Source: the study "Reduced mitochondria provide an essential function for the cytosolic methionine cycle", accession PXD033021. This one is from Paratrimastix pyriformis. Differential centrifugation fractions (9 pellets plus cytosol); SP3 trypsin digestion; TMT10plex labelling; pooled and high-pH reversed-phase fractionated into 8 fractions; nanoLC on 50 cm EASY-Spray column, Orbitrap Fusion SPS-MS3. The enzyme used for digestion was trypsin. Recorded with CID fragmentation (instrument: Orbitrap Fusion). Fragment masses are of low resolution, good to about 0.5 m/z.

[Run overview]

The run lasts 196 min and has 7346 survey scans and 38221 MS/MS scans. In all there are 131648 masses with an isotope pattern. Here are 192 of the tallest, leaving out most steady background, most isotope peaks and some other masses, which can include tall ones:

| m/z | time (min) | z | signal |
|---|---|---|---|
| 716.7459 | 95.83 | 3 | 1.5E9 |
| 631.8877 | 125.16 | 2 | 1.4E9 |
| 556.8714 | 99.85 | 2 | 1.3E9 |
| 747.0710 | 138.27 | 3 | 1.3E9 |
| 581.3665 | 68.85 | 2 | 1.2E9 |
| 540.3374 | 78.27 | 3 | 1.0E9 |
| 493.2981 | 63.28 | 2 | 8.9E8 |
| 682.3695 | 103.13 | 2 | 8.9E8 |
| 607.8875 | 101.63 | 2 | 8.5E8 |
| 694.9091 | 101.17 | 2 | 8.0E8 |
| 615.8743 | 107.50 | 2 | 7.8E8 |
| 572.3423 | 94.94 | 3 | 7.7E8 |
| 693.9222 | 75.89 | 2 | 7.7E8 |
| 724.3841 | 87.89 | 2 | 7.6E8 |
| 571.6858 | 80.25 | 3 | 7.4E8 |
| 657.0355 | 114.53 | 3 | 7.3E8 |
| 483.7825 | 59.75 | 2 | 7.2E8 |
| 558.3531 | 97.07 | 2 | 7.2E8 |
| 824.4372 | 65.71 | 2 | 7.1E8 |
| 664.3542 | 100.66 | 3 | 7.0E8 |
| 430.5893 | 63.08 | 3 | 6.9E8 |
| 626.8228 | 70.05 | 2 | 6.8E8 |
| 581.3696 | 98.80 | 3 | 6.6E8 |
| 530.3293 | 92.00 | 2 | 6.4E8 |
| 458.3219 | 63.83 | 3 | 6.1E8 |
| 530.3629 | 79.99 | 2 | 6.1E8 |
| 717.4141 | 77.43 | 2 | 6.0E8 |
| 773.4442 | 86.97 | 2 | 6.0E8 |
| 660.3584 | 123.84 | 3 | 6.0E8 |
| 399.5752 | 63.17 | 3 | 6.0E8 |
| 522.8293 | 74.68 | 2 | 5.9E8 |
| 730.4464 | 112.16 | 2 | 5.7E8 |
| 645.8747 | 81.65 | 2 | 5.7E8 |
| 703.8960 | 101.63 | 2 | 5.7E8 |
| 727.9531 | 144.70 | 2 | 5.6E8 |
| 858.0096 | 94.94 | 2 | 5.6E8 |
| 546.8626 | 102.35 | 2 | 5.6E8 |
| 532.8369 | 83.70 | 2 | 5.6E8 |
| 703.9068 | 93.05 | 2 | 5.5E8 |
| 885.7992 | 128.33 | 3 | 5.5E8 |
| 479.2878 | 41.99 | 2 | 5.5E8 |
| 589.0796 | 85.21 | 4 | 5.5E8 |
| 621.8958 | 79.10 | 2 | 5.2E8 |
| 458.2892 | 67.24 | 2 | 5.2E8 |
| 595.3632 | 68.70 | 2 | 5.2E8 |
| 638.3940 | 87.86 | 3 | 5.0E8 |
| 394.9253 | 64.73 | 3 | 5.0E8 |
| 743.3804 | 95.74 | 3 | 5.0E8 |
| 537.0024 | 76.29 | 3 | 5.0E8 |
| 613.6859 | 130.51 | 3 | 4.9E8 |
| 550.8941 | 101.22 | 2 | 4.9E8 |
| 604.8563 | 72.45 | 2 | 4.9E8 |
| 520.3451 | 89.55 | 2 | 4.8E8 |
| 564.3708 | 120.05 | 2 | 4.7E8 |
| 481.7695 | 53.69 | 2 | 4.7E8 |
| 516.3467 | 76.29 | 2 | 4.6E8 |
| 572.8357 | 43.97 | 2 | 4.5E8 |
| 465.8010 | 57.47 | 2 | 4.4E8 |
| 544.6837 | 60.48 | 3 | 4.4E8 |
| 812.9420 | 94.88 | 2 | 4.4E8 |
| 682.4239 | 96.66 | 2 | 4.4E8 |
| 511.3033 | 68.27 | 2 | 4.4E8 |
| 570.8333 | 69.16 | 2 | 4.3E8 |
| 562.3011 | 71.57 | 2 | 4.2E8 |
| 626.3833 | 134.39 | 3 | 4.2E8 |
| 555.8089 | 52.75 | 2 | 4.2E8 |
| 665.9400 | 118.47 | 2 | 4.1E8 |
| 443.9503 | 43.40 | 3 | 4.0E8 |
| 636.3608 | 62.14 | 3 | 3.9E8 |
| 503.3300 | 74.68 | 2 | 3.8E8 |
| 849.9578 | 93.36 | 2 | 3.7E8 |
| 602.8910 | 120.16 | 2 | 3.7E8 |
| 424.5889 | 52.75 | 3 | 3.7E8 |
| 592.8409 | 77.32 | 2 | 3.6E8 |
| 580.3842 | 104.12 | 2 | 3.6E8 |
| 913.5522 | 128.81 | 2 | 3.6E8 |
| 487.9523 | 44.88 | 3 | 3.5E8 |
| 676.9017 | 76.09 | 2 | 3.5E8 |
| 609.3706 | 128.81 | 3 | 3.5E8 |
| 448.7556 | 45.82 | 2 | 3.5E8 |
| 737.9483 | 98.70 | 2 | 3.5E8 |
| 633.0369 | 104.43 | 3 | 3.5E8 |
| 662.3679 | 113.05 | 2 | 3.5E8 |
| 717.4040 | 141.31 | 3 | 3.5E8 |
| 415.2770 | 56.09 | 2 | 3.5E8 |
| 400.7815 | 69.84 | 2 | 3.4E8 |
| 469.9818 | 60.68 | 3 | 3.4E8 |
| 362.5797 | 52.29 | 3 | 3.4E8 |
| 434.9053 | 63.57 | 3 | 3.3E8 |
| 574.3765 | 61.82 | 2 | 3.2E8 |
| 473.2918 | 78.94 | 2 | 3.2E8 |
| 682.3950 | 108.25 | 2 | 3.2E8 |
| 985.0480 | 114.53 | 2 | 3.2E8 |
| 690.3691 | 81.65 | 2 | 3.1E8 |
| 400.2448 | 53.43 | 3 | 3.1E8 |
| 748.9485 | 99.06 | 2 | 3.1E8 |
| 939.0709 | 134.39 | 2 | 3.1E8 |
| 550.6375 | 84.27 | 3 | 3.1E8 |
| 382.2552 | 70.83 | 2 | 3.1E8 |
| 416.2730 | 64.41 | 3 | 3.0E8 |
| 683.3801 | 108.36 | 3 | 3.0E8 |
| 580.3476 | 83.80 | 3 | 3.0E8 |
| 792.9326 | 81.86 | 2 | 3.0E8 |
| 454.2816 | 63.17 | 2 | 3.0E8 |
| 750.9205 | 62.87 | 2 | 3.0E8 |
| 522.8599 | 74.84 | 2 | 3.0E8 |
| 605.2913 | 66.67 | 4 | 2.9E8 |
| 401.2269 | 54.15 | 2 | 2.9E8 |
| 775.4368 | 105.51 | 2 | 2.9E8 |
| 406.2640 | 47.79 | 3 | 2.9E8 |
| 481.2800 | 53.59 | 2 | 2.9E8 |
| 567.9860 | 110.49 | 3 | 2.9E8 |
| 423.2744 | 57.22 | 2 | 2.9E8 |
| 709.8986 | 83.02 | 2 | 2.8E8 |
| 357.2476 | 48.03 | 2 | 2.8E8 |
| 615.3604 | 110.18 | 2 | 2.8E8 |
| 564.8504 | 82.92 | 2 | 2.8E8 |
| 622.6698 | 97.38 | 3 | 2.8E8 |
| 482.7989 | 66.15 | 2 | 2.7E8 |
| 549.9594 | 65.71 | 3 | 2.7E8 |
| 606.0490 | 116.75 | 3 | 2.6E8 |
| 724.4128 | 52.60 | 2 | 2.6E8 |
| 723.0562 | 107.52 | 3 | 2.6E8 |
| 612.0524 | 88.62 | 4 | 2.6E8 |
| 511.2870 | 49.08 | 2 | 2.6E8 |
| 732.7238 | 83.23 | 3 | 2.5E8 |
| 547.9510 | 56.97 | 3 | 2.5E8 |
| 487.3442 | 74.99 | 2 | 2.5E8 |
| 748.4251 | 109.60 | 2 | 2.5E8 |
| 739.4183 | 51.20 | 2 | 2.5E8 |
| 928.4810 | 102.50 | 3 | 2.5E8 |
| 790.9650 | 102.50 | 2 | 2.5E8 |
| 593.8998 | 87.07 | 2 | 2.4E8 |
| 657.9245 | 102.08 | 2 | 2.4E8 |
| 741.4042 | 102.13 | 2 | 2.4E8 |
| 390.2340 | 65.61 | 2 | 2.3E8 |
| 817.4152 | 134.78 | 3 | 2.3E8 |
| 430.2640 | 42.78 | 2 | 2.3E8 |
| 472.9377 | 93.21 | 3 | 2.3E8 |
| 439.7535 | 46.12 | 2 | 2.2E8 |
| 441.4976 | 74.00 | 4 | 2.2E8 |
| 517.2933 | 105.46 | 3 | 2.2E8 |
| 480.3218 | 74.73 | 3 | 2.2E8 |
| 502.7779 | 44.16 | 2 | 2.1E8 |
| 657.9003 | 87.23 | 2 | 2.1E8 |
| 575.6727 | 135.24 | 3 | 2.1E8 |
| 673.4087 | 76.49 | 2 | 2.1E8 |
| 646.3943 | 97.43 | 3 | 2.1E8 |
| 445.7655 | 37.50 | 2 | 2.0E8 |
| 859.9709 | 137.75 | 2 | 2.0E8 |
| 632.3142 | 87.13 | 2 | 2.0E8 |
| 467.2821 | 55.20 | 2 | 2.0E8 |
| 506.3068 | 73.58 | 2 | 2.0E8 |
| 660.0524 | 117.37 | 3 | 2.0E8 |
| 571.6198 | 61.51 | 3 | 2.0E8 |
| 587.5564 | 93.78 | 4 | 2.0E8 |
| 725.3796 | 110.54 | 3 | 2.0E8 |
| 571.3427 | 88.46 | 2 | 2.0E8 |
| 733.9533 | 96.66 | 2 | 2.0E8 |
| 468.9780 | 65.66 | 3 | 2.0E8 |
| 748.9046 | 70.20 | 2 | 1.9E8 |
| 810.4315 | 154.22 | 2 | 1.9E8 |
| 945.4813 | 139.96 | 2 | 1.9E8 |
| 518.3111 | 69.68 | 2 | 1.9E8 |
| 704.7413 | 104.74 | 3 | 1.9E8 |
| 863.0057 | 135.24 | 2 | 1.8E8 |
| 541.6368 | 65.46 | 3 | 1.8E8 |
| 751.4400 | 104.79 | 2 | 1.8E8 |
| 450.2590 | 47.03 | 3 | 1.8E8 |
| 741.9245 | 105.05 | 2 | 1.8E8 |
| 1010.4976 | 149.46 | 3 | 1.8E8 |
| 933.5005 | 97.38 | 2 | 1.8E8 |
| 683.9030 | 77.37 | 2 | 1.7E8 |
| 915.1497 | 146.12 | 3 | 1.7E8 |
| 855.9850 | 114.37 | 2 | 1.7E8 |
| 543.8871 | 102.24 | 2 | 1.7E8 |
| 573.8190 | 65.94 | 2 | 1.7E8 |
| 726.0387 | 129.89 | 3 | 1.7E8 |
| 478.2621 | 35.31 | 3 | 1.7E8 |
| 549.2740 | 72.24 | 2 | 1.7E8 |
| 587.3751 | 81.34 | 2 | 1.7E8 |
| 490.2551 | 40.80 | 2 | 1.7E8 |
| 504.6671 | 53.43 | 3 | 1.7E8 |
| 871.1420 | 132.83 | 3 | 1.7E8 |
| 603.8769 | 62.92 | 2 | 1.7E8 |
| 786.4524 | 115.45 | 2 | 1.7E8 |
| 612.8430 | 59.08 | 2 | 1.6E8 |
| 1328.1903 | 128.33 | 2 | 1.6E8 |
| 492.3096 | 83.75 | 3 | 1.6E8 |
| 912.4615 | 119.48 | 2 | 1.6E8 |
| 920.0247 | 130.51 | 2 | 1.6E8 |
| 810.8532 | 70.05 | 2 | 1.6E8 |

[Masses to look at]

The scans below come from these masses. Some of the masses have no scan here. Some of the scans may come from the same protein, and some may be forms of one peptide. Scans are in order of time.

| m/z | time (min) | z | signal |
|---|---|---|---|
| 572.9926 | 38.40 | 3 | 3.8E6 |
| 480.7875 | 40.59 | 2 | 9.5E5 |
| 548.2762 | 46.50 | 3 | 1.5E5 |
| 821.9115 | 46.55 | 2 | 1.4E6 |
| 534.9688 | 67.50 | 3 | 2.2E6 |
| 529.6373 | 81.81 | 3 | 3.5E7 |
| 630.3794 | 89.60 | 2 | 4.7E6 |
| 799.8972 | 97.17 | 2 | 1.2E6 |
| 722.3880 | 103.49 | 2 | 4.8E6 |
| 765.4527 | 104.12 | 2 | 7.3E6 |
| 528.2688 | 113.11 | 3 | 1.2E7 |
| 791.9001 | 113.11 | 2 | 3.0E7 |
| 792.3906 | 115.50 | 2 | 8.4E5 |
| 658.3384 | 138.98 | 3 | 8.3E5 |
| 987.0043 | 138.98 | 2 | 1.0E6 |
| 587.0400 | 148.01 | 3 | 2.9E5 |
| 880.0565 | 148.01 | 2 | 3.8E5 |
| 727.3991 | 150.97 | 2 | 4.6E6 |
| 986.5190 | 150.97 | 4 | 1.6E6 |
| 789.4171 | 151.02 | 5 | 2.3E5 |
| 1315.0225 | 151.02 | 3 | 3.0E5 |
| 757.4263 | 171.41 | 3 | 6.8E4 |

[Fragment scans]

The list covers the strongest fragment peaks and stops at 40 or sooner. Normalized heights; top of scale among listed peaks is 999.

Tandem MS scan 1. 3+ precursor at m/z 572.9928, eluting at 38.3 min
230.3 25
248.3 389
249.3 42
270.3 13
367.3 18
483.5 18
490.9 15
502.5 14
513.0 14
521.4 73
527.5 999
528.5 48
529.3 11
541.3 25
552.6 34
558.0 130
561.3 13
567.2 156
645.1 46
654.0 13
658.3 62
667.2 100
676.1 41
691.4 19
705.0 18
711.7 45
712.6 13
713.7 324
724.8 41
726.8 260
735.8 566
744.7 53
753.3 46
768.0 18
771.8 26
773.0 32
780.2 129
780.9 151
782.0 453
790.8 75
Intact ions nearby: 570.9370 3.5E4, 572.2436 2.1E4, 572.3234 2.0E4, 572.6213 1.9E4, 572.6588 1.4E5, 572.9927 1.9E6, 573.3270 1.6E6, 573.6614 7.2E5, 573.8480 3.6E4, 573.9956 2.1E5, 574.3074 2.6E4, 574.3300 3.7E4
Peak identities: nothing assigned
Hits: none found

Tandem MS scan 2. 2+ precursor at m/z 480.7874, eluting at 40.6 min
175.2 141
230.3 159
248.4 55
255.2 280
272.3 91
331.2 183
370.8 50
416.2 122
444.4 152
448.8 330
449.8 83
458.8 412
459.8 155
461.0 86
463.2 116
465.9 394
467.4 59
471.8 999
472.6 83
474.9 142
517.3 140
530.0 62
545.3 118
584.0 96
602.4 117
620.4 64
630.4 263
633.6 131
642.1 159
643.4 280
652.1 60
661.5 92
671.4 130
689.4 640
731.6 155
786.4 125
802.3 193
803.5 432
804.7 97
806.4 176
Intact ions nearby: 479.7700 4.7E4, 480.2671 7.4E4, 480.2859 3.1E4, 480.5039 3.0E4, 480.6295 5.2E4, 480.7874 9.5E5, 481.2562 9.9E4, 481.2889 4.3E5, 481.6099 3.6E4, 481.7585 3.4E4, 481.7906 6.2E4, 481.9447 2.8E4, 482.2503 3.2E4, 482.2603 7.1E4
Peak identities: y1 +R 175.2, y2 +P 272.3, y4 +GS 416.2, y6 +IT 630.4, b1 +[TMT6plex]-T 331.2, b2 +I 444.4, b3 +T 545.3, b4 +G 602.4, b5 +S 689.4, b6 +P 786.4, y2-NH3 255.2, b5-H2O 671.4, y5 or a3 517.3, prec-H2O++ 471.8
Hits:
1. [TMT6plex]-TITGSPR - 99%
Protein: Uncharacterized protein (PAPYR_9296, A0ABQ8U8R2)

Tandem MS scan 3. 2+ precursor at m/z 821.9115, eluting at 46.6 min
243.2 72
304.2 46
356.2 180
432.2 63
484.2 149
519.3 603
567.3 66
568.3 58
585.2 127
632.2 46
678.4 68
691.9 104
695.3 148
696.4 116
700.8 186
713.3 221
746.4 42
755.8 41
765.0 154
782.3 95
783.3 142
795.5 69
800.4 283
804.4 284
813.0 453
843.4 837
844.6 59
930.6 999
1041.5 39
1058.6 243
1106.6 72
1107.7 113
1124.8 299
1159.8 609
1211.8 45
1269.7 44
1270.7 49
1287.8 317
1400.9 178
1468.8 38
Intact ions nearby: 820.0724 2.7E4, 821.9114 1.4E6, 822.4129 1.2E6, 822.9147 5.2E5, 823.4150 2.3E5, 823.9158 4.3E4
Peak identities: y2 +ER 304.2, y3 +Q 432.2, y4 +S 519.3, y5 +I 632.2, y6 +N 746.4, y7 +P 843.4, y8 +S 930.6, y9 +Q 1058.6, y10 +T 1159.8, y11 +Q 1287.8, y12 +L 1400.9, y12++ 700.8, y13++ +Q 765.0, b2 +NQ 243.2, b3 +L 356.2, b4 +Q 484.2, b5 +T 585.2, b6 +Q 713.3, b7 +S 800.4, b10 +PNI 1124.8, b11 +S 1211.8, b13 +QE 1468.8, y9-NH3 1041.5, y11-H2O 1269.7, y11-NH3 1270.7, y12-H2O++ 691.9, y13-H2O++ 755.8, b5-H2O 567.3, b6-H2O 695.3, b7-H2O 782.3, b7-NH3 783.3, b10-H2O 1106.6, b10-NH3 1107.7, prec-H2O++ 813.0, y7 M+1 844.6
Hits:
1. NQLQTQSPNISQER - 99%
Protein: Histidine kinase (PAPYR_703, A0ABQ8UZ95)

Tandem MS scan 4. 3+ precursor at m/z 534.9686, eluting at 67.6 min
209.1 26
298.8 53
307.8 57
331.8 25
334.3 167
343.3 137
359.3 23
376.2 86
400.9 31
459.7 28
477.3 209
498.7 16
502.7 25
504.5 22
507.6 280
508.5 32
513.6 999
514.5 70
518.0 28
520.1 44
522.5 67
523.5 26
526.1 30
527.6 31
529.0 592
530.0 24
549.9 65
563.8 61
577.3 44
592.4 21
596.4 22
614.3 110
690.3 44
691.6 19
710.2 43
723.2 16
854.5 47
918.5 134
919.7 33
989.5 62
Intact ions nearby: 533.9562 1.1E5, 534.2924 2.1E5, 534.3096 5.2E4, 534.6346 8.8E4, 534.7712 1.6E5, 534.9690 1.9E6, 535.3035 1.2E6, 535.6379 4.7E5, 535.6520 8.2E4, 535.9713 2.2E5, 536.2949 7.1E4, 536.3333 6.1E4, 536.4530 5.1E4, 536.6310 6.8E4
Peak identities: y1 +K[TMT6plex] 376.2, y2 +T 477.3, y3 +H 614.3, y3++ 307.8, y5++ +DA 400.9, y7++ +IL 513.6, b3 +[TMT6plex]-AM[Oxidation]E 577.3, b4 +I 690.3, b6 +LD 918.5, b6++ 459.7, b7 +A 989.5, b8++ +H 563.8, y1-NH3 359.3, y3-H2O 596.4, y4-H2O++ 334.3, y4++ or y7+++ 343.3, prec-H2O+++ 529.0, b6 M+1 919.7
Hits:
1. [TMT6plex]-AM[Oxidation]EILDAHTK[TMT6plex] - 99%
Protein: Histidine kinase (PAPYR_703, A0ABQ8UZ95)

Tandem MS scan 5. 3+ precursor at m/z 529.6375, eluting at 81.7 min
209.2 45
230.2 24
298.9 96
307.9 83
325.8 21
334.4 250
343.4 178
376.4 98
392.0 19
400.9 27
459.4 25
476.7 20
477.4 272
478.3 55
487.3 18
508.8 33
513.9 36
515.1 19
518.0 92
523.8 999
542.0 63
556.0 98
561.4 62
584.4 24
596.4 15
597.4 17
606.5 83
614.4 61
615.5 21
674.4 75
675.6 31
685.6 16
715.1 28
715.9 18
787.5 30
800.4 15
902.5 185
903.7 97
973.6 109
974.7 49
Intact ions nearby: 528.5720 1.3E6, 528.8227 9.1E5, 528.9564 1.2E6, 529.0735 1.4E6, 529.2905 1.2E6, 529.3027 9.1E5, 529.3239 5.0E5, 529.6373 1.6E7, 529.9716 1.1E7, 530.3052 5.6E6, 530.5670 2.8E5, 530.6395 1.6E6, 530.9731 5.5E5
Against scan 4, the neutral mass is about 15.99 Da lighter. The peaks in common include that scan's y1, y2, y3, y3++, y5++ and y7++. Moved by the same mass, divided by the ion's charge: scan 4's b3 to 561.4, b4 to 674.4, b6 to 902.5, b7 to 973.6, b8++ to 556.0.
Peak identities: y1 +K[TMT6plex] 376.4, y2 +T 477.4, y3 +H 614.4, y3++ 307.9, y4++ +A 343.4, y5 +D 800.4, y5++ 400.9, y7++ +IL 513.9, b3 +[TMT6plex]-AME 561.4, b4 +I 674.4, b5 +L 787.5, b6 +D 902.5, b7 +A 973.6, b8++ +H 556.0, b9++ +T 606.5, y2-H2O 459.4, prec-H2O+++ 523.8, y3 M+1 615.5, b4 M+1 675.6, b6 M+1 903.7, b7 M+1 974.7
Hits:
1. [TMT6plex]-AMEILDAHTK[TMT6plex] - 99%
Protein: Histidine kinase (PAPYR_703, A0ABQ8UZ95)

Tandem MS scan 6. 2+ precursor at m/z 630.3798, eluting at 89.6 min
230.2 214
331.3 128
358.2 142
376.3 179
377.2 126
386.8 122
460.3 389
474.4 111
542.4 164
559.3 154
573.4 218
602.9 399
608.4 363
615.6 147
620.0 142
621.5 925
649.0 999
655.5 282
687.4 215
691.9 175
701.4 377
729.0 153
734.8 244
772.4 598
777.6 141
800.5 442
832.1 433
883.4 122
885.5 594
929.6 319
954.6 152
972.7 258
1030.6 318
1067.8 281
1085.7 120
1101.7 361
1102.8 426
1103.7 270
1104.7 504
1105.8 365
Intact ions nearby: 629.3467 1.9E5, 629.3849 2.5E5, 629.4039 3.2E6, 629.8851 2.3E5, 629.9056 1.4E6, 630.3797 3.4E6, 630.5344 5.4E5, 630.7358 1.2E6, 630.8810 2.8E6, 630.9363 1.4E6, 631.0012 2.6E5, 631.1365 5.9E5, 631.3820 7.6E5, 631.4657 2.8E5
Peak identities: y5 559.3, y6 +Q 687.4, y7 +L 800.5, y8 +E 929.6, b1 +[TMT6plex]-T 331.3, b2 +E 460.3, b3 +L 573.4, b4 +Q 701.4, b5 +A 772.4, b6 +I 885.5, b7 +S 972.7, b8 +L 1085.7, y3-NH3 358.2, y5-NH3 542.4, b7-H2O 954.6, b8-H2O 1067.8, prec-H2O++ 621.5
Hits:
1. [TMT6plex]-TELQAISLR - 99%
Protein: SNF7 family protein (PAPYR_4146, A0ABQ8UN83)

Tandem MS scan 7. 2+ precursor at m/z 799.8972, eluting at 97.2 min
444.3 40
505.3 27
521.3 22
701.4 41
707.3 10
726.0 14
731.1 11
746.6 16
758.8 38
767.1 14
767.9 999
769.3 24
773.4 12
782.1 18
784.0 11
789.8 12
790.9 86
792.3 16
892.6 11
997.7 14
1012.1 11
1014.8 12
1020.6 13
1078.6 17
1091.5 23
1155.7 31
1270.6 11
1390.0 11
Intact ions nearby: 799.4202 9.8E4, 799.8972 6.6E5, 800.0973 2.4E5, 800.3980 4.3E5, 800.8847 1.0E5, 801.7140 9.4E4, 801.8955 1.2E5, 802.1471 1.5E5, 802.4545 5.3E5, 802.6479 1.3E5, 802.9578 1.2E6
Peak identities: y4 521.3, y10 1155.7, b2 +[TMT6plex]-VD 444.3, b6 892.6, b8 +GE 1078.6, prec-H2O++ 790.9
Hits:
1. [TMT6plex]-VDAMM[Oxidation]VGEFAQR - 45%
2. [TMT6plex]-VDAM[Oxidation]MVGEFAQR - 40%
Protein: Histidine kinase (PAPYR_703, A0ABQ8UZ95)

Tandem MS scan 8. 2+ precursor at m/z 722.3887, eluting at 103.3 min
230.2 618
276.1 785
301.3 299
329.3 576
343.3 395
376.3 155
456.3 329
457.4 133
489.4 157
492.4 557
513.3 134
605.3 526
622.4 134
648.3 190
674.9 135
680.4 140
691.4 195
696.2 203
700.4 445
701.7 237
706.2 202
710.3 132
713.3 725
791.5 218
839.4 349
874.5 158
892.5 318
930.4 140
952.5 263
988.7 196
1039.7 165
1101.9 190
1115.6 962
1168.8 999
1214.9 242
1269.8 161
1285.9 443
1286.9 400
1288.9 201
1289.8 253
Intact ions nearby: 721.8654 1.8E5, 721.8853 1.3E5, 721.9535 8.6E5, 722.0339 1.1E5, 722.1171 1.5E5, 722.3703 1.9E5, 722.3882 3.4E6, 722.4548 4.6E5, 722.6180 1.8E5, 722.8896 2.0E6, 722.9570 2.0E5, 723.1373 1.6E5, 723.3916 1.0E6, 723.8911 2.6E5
Peak identities: y2 +TR 276.1, y7 839.4, y8 +L 952.5, y9 +Y 1115.6, b1 +[TMT6plex]-V 329.3, b2 +Y 492.4, b3 +L 605.3, b5 +DA 791.5, b6 +T 892.5, b7 +F 1039.7, b8 +E 1168.8, b9 +T 1269.8, b6-H2O 874.5, a1 301.3, prec-H2O++ 713.3
Hits:
1. [TMT6plex]-VYLDATFETR - 99%
Protein: Histidine kinase (PAPYR_703, A0ABQ8UZ95)

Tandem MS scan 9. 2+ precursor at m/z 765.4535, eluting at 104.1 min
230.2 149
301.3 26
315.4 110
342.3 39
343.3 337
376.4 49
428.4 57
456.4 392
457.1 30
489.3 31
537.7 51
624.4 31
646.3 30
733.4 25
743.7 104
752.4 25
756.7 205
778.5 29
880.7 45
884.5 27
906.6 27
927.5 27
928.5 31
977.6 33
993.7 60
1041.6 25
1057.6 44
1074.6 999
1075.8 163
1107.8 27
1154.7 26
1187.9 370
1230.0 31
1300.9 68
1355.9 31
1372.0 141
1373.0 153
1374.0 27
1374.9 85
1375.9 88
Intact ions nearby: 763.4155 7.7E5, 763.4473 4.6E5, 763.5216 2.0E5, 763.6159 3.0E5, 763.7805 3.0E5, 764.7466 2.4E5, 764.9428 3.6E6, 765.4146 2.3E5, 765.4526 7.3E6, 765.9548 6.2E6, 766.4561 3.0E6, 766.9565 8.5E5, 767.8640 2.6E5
Peak identities: y6 778.5, y7 +Q 906.6, y8 +A 977.6, y8++ 489.3, y9 +P 1074.6, y10 +I 1187.9, b1 +[TMT6plex]-I 343.3, b2 +I 456.4, b4 +PA 624.4, b6 +QQ 880.7, b7 +L 993.7, b8 +N 1107.8, b10 +TF 1355.9, y9-NH3 1057.6, a1 315.4, a2 428.4, prec-H2O++ 756.7, y9 M+1 1075.8
Hits:
1. [TMT6plex]-IIPAQQLNTFR - 99%
Protein: Histidine kinase (PAPYR_703, A0ABQ8UZ95)

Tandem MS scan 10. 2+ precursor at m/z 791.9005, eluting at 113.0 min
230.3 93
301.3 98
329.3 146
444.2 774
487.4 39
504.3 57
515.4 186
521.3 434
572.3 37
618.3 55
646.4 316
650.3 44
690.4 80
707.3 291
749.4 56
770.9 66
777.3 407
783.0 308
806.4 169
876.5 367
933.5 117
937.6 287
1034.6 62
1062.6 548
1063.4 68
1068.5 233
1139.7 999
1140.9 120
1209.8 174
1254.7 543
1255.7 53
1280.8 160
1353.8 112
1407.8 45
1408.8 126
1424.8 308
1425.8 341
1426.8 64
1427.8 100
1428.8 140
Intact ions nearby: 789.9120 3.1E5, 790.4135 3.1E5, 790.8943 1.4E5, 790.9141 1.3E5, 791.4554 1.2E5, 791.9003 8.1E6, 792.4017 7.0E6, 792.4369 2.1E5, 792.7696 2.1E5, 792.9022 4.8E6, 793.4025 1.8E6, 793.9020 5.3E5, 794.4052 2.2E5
Peak identities: y4 521.3, y5 +E 650.3, y6 +G 707.3, y7 +V 806.4, y8 +M 937.6, y9 +M 1068.5, y10 +A 1139.7, y11 +D 1254.7, b1 +[TMT6plex]-V 329.3, b2 +D 444.2, b3 +A 515.4, b4 +M 646.4, b5 +M 777.3, b6 +V 876.5, b7 +G 933.5, b8 +E 1062.6, b9 +F 1209.8, b10 +A 1280.8, b11 +Q 1408.8, y4-NH3 504.3, y6-NH3 690.4, a1 301.3, a3 487.4, a4 618.3, a5 749.4, a8 1034.6, prec-H2O++ 783.0, y11 M+1 1255.7
Hits:
1. [TMT6plex]-VDAMMVGEFAQR - 99%
Protein: Histidine kinase (PAPYR_703, A0ABQ8UZ95)

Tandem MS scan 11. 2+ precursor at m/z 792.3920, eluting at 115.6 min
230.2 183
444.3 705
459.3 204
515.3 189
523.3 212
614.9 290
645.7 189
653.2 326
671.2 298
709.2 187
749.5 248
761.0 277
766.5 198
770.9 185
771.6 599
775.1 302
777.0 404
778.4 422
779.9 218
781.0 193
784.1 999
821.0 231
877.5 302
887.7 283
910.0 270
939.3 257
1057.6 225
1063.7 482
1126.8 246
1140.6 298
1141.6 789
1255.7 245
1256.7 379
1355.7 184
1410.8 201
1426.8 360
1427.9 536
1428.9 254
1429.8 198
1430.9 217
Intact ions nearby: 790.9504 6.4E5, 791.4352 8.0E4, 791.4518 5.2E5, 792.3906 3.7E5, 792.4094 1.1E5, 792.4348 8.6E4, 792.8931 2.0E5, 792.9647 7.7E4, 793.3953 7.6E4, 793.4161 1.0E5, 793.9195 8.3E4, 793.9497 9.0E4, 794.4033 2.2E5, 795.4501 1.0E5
Peak identities: nothing assigned
Hits: no reliable match

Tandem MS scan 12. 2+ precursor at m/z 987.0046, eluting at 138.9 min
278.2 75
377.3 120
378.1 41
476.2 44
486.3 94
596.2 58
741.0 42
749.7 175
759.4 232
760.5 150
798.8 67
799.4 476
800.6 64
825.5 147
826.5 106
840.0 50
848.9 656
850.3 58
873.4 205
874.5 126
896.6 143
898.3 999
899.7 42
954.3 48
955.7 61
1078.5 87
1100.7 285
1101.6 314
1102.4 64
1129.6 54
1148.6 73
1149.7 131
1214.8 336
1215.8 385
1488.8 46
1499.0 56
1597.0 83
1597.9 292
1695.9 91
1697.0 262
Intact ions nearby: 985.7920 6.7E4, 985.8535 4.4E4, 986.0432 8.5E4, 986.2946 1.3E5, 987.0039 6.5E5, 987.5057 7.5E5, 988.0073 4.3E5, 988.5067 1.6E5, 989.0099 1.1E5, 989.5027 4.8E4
Peak identities: y2 +VC[Carbamidomethyl] 278.2, y3 +V 377.3, y4 +V 476.2, y7 +PDA 759.4, y8 +N 873.4, y11 +AGF 1148.6, b3 +[TMT6plex]-AAN 486.3, b6 +PEI 825.5, b7 +A 896.6, b9 +GF 1100.7, b10 +N 1214.8, b14 1597.0, b15 +V 1695.9, y3 M+1 378.1, y8 M+1 874.5
Hits:
1. [TMT6plex]-AANPEIAGFNPDAVVVC[Carbamidomethyl] - 99%
Protein: Histidine kinase (PAPYR_703, A0ABQ8UZ95)

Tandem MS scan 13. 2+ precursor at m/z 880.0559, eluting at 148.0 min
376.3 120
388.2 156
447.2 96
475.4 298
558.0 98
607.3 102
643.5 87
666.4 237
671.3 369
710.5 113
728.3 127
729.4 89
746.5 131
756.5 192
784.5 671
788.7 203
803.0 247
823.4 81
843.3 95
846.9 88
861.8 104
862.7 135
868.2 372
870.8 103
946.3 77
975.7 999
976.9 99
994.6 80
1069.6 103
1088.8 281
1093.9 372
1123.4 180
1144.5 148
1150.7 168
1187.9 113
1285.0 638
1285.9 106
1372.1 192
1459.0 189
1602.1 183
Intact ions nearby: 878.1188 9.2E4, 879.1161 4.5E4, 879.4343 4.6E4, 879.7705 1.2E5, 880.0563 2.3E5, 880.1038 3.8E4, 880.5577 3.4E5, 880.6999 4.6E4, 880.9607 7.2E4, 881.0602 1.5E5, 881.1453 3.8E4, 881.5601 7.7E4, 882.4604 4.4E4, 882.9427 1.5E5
Peak identities: y6 666.4, y9 +PLV 975.7, y10 +L 1088.8, y11 +V 1187.9, y12 +P 1285.0, y13 +S 1372.1, y14 +S 1459.0, b2 +[TMT6plex]-AS 388.2, b3 +S 475.4, b5 +PV 671.3, b6 +L 784.5, b8 +PL 994.6, b9 +V 1093.9, a3 447.2, a5 643.5, a6 756.5, y9 M+1 976.9
Hits:
1. [TMT6plex]-ASSPVLPLVPLALPR - 99%
Protein: USP domain-containing protein (PAPYR_2725, A0ABQ8UNX7)

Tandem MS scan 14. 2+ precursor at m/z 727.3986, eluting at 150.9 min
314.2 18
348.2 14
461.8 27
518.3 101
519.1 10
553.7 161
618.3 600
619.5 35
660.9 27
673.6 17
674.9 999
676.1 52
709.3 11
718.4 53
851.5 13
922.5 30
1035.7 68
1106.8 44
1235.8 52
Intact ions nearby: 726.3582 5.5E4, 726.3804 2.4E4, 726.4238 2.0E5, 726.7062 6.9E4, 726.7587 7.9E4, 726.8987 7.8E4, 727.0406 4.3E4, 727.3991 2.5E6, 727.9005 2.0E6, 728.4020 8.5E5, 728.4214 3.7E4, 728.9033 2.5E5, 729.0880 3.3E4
Peak identities: y3 +EIS 348.2, b5 851.5, b6 +A 922.5, b7 +L 1035.7, b8 +A 1106.8, b9 +E 1235.8, prec-H2O++ 718.4
Hits:
1. [TMT6plex]-FFAQQALAEIS - 90%
Protein: Serine/threonine-protein phosphatase 2A 65 kDa regulatory subunit A beta (PAPYR_3835, A0ABQ8ULQ0)

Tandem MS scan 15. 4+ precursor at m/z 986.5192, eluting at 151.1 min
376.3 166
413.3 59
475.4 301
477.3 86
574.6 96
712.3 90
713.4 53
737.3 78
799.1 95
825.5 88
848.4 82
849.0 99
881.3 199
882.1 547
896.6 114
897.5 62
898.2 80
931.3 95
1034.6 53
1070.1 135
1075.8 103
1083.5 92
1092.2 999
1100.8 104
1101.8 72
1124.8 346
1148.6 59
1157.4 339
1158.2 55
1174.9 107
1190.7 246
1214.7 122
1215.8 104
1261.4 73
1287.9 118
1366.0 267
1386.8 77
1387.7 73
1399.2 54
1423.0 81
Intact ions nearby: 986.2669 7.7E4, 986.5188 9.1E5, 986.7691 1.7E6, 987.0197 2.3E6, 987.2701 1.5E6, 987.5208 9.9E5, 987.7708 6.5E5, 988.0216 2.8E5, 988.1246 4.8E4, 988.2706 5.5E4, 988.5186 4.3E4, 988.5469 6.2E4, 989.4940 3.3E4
Compared with scan 12, this peptide measures about 1970.05 Da heavier. Shared peaks include that scan's b6, b7, b9 and b10.
Peak identities: y1 +K[TMT6plex] 376.3, y2 +V 475.4, y3 +V 574.6, y7 1034.6, y14++ 931.3, y17++ +VC[Carbamidomethyl]Q 1124.8, b6 825.5, b6++ 413.3, b7 +A 896.6, b9 +GF 1100.8, b10 +N 1214.7, b14++ 799.1, b16++ +VV 898.2, b5 or y10++ 712.3, b7 M+1 897.5, b9 M+1 1101.8, b10 M+1 1215.8
Hits:
1. [TMT6plex]-AANPEIAGFNPDAVVVC[Carbamidomethyl]QVPQLQM[Oxidation]NPAEYVVK[TMT6plex] - 90%
Protein: Histidine kinase (PAPYR_703, A0ABQ8UZ95)

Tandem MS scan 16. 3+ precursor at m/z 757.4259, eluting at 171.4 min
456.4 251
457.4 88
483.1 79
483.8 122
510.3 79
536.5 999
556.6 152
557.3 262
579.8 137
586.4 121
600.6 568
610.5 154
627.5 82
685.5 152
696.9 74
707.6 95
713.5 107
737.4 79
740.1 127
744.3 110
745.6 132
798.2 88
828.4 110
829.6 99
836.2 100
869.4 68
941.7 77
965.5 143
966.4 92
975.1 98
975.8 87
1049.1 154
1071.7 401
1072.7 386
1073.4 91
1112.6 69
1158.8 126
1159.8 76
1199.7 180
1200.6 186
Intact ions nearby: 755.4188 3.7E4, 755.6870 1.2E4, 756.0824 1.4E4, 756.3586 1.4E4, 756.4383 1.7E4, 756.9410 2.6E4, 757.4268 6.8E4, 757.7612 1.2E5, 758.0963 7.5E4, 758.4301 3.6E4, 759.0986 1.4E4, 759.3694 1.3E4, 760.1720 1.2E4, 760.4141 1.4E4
Peak identities: y9 1071.7, y9++ 536.5, y10 +S 1158.8, y10++ 579.8, b2 +[TMT6plex]-LL 456.4, b4 +PG 610.5, b5 +P 707.6, b7 +EE 965.5, b8 +F 1112.6, b9 +S 1199.7, b9++ 600.6, b15++ 941.7, y6-NH3 713.5, b2 M+1 457.4, b7 M+1 966.4, y10 M+1 1159.8
Hits:
1. [TMT6plex]-LLPGPEEFSPPFELVLTR - 90%
Protein: Uncharacterized protein (PAPYR_6422, A0ABQ8UIZ5)

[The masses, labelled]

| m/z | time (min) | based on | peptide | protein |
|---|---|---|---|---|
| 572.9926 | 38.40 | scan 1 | unlabelled | - |
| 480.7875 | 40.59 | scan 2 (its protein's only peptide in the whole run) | [TMT6plex]-TITGSPR | Uncharacterized protein (A0ABQ8U8R2) (rests on one peptide) |
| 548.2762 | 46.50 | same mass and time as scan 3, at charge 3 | NQLQTQSPNISQER | Histidine kinase (A0ABQ8UZ95) |
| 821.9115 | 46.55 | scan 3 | NQLQTQSPNISQER | Histidine kinase (A0ABQ8UZ95) |
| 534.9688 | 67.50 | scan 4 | [TMT6plex]-AM[Oxidation]EILDAHTK[TMT6plex] | Histidine kinase (A0ABQ8UZ95) |
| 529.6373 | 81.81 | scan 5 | [TMT6plex]-AMEILDAHTK[TMT6plex] | Histidine kinase (A0ABQ8UZ95) |
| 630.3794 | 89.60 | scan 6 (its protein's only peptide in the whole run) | [TMT6plex]-TELQAISLR | SNF7 family protein (A0ABQ8UN83) (rests on one peptide) |
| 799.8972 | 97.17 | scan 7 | [TMT6plex]-VDAMM[Oxidation]VGEFAQR (site uncertain) | Histidine kinase (A0ABQ8UZ95) |
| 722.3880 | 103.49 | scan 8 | [TMT6plex]-VYLDATFETR | Histidine kinase (A0ABQ8UZ95) |
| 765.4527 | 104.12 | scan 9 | [TMT6plex]-IIPAQQLNTFR | Histidine kinase (A0ABQ8UZ95) |
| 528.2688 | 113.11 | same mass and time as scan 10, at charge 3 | [TMT6plex]-VDAMMVGEFAQR | Histidine kinase (A0ABQ8UZ95) |
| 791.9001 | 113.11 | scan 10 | [TMT6plex]-VDAMMVGEFAQR | Histidine kinase (A0ABQ8UZ95) |
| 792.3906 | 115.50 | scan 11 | unlabelled | - |
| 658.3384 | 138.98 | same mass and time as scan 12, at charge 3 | [TMT6plex]-AANPEIAGFNPDAVVVC[Carbamidomethyl] | Histidine kinase (A0ABQ8UZ95) |
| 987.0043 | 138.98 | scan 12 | [TMT6plex]-AANPEIAGFNPDAVVVC[Carbamidomethyl] | Histidine kinase (A0ABQ8UZ95) |
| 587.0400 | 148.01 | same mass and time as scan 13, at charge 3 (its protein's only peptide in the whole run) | [TMT6plex]-ASSPVLPLVPLALPR | USP domain-containing protein (A0ABQ8UNX7) (rests on one peptide) |
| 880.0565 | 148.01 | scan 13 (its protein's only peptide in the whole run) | [TMT6plex]-ASSPVLPLVPLALPR | USP domain-containing protein (A0ABQ8UNX7) (rests on one peptide) |
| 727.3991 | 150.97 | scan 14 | [TMT6plex]-FFAQQALAEIS | Serine/threonine-protein phosphatase 2A 65 kDa regulatory subunit A beta (A0ABQ8ULQ0) |
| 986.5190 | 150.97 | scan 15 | [TMT6plex]-AANPEIAGFNPDAVVVC[Carbamidomethyl]QVPQLQM[Oxidation]NPAEYVVK[TMT6plex] | Histidine kinase (A0ABQ8UZ95) |
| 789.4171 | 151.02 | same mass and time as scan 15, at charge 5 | [TMT6plex]-AANPEIAGFNPDAVVVC[Carbamidomethyl]QVPQLQM[Oxidation]NPAEYVVK[TMT6plex] | Histidine kinase (A0ABQ8UZ95) |
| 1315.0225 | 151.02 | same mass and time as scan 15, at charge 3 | [TMT6plex]-AANPEIAGFNPDAVVVC[Carbamidomethyl]QVPQLQM[Oxidation]NPAEYVVK[TMT6plex] | Histidine kinase (A0ABQ8UZ95) |
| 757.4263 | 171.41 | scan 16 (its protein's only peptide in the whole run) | [TMT6plex]-LLPGPEEFSPPFELVLTR | Uncharacterized protein (A0ABQ8UIZ5) (rests on one peptide) |

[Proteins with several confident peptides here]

- Scans 3, 4, 5, 7, 8, 9, 10, 12 and 15: 7 peptides of Histidine kinase (PAPYR_703, A0ABQ8UZ95). These scans cover residues 127-182, 208-217, 401-411 and 420-431 of its 2527 residues.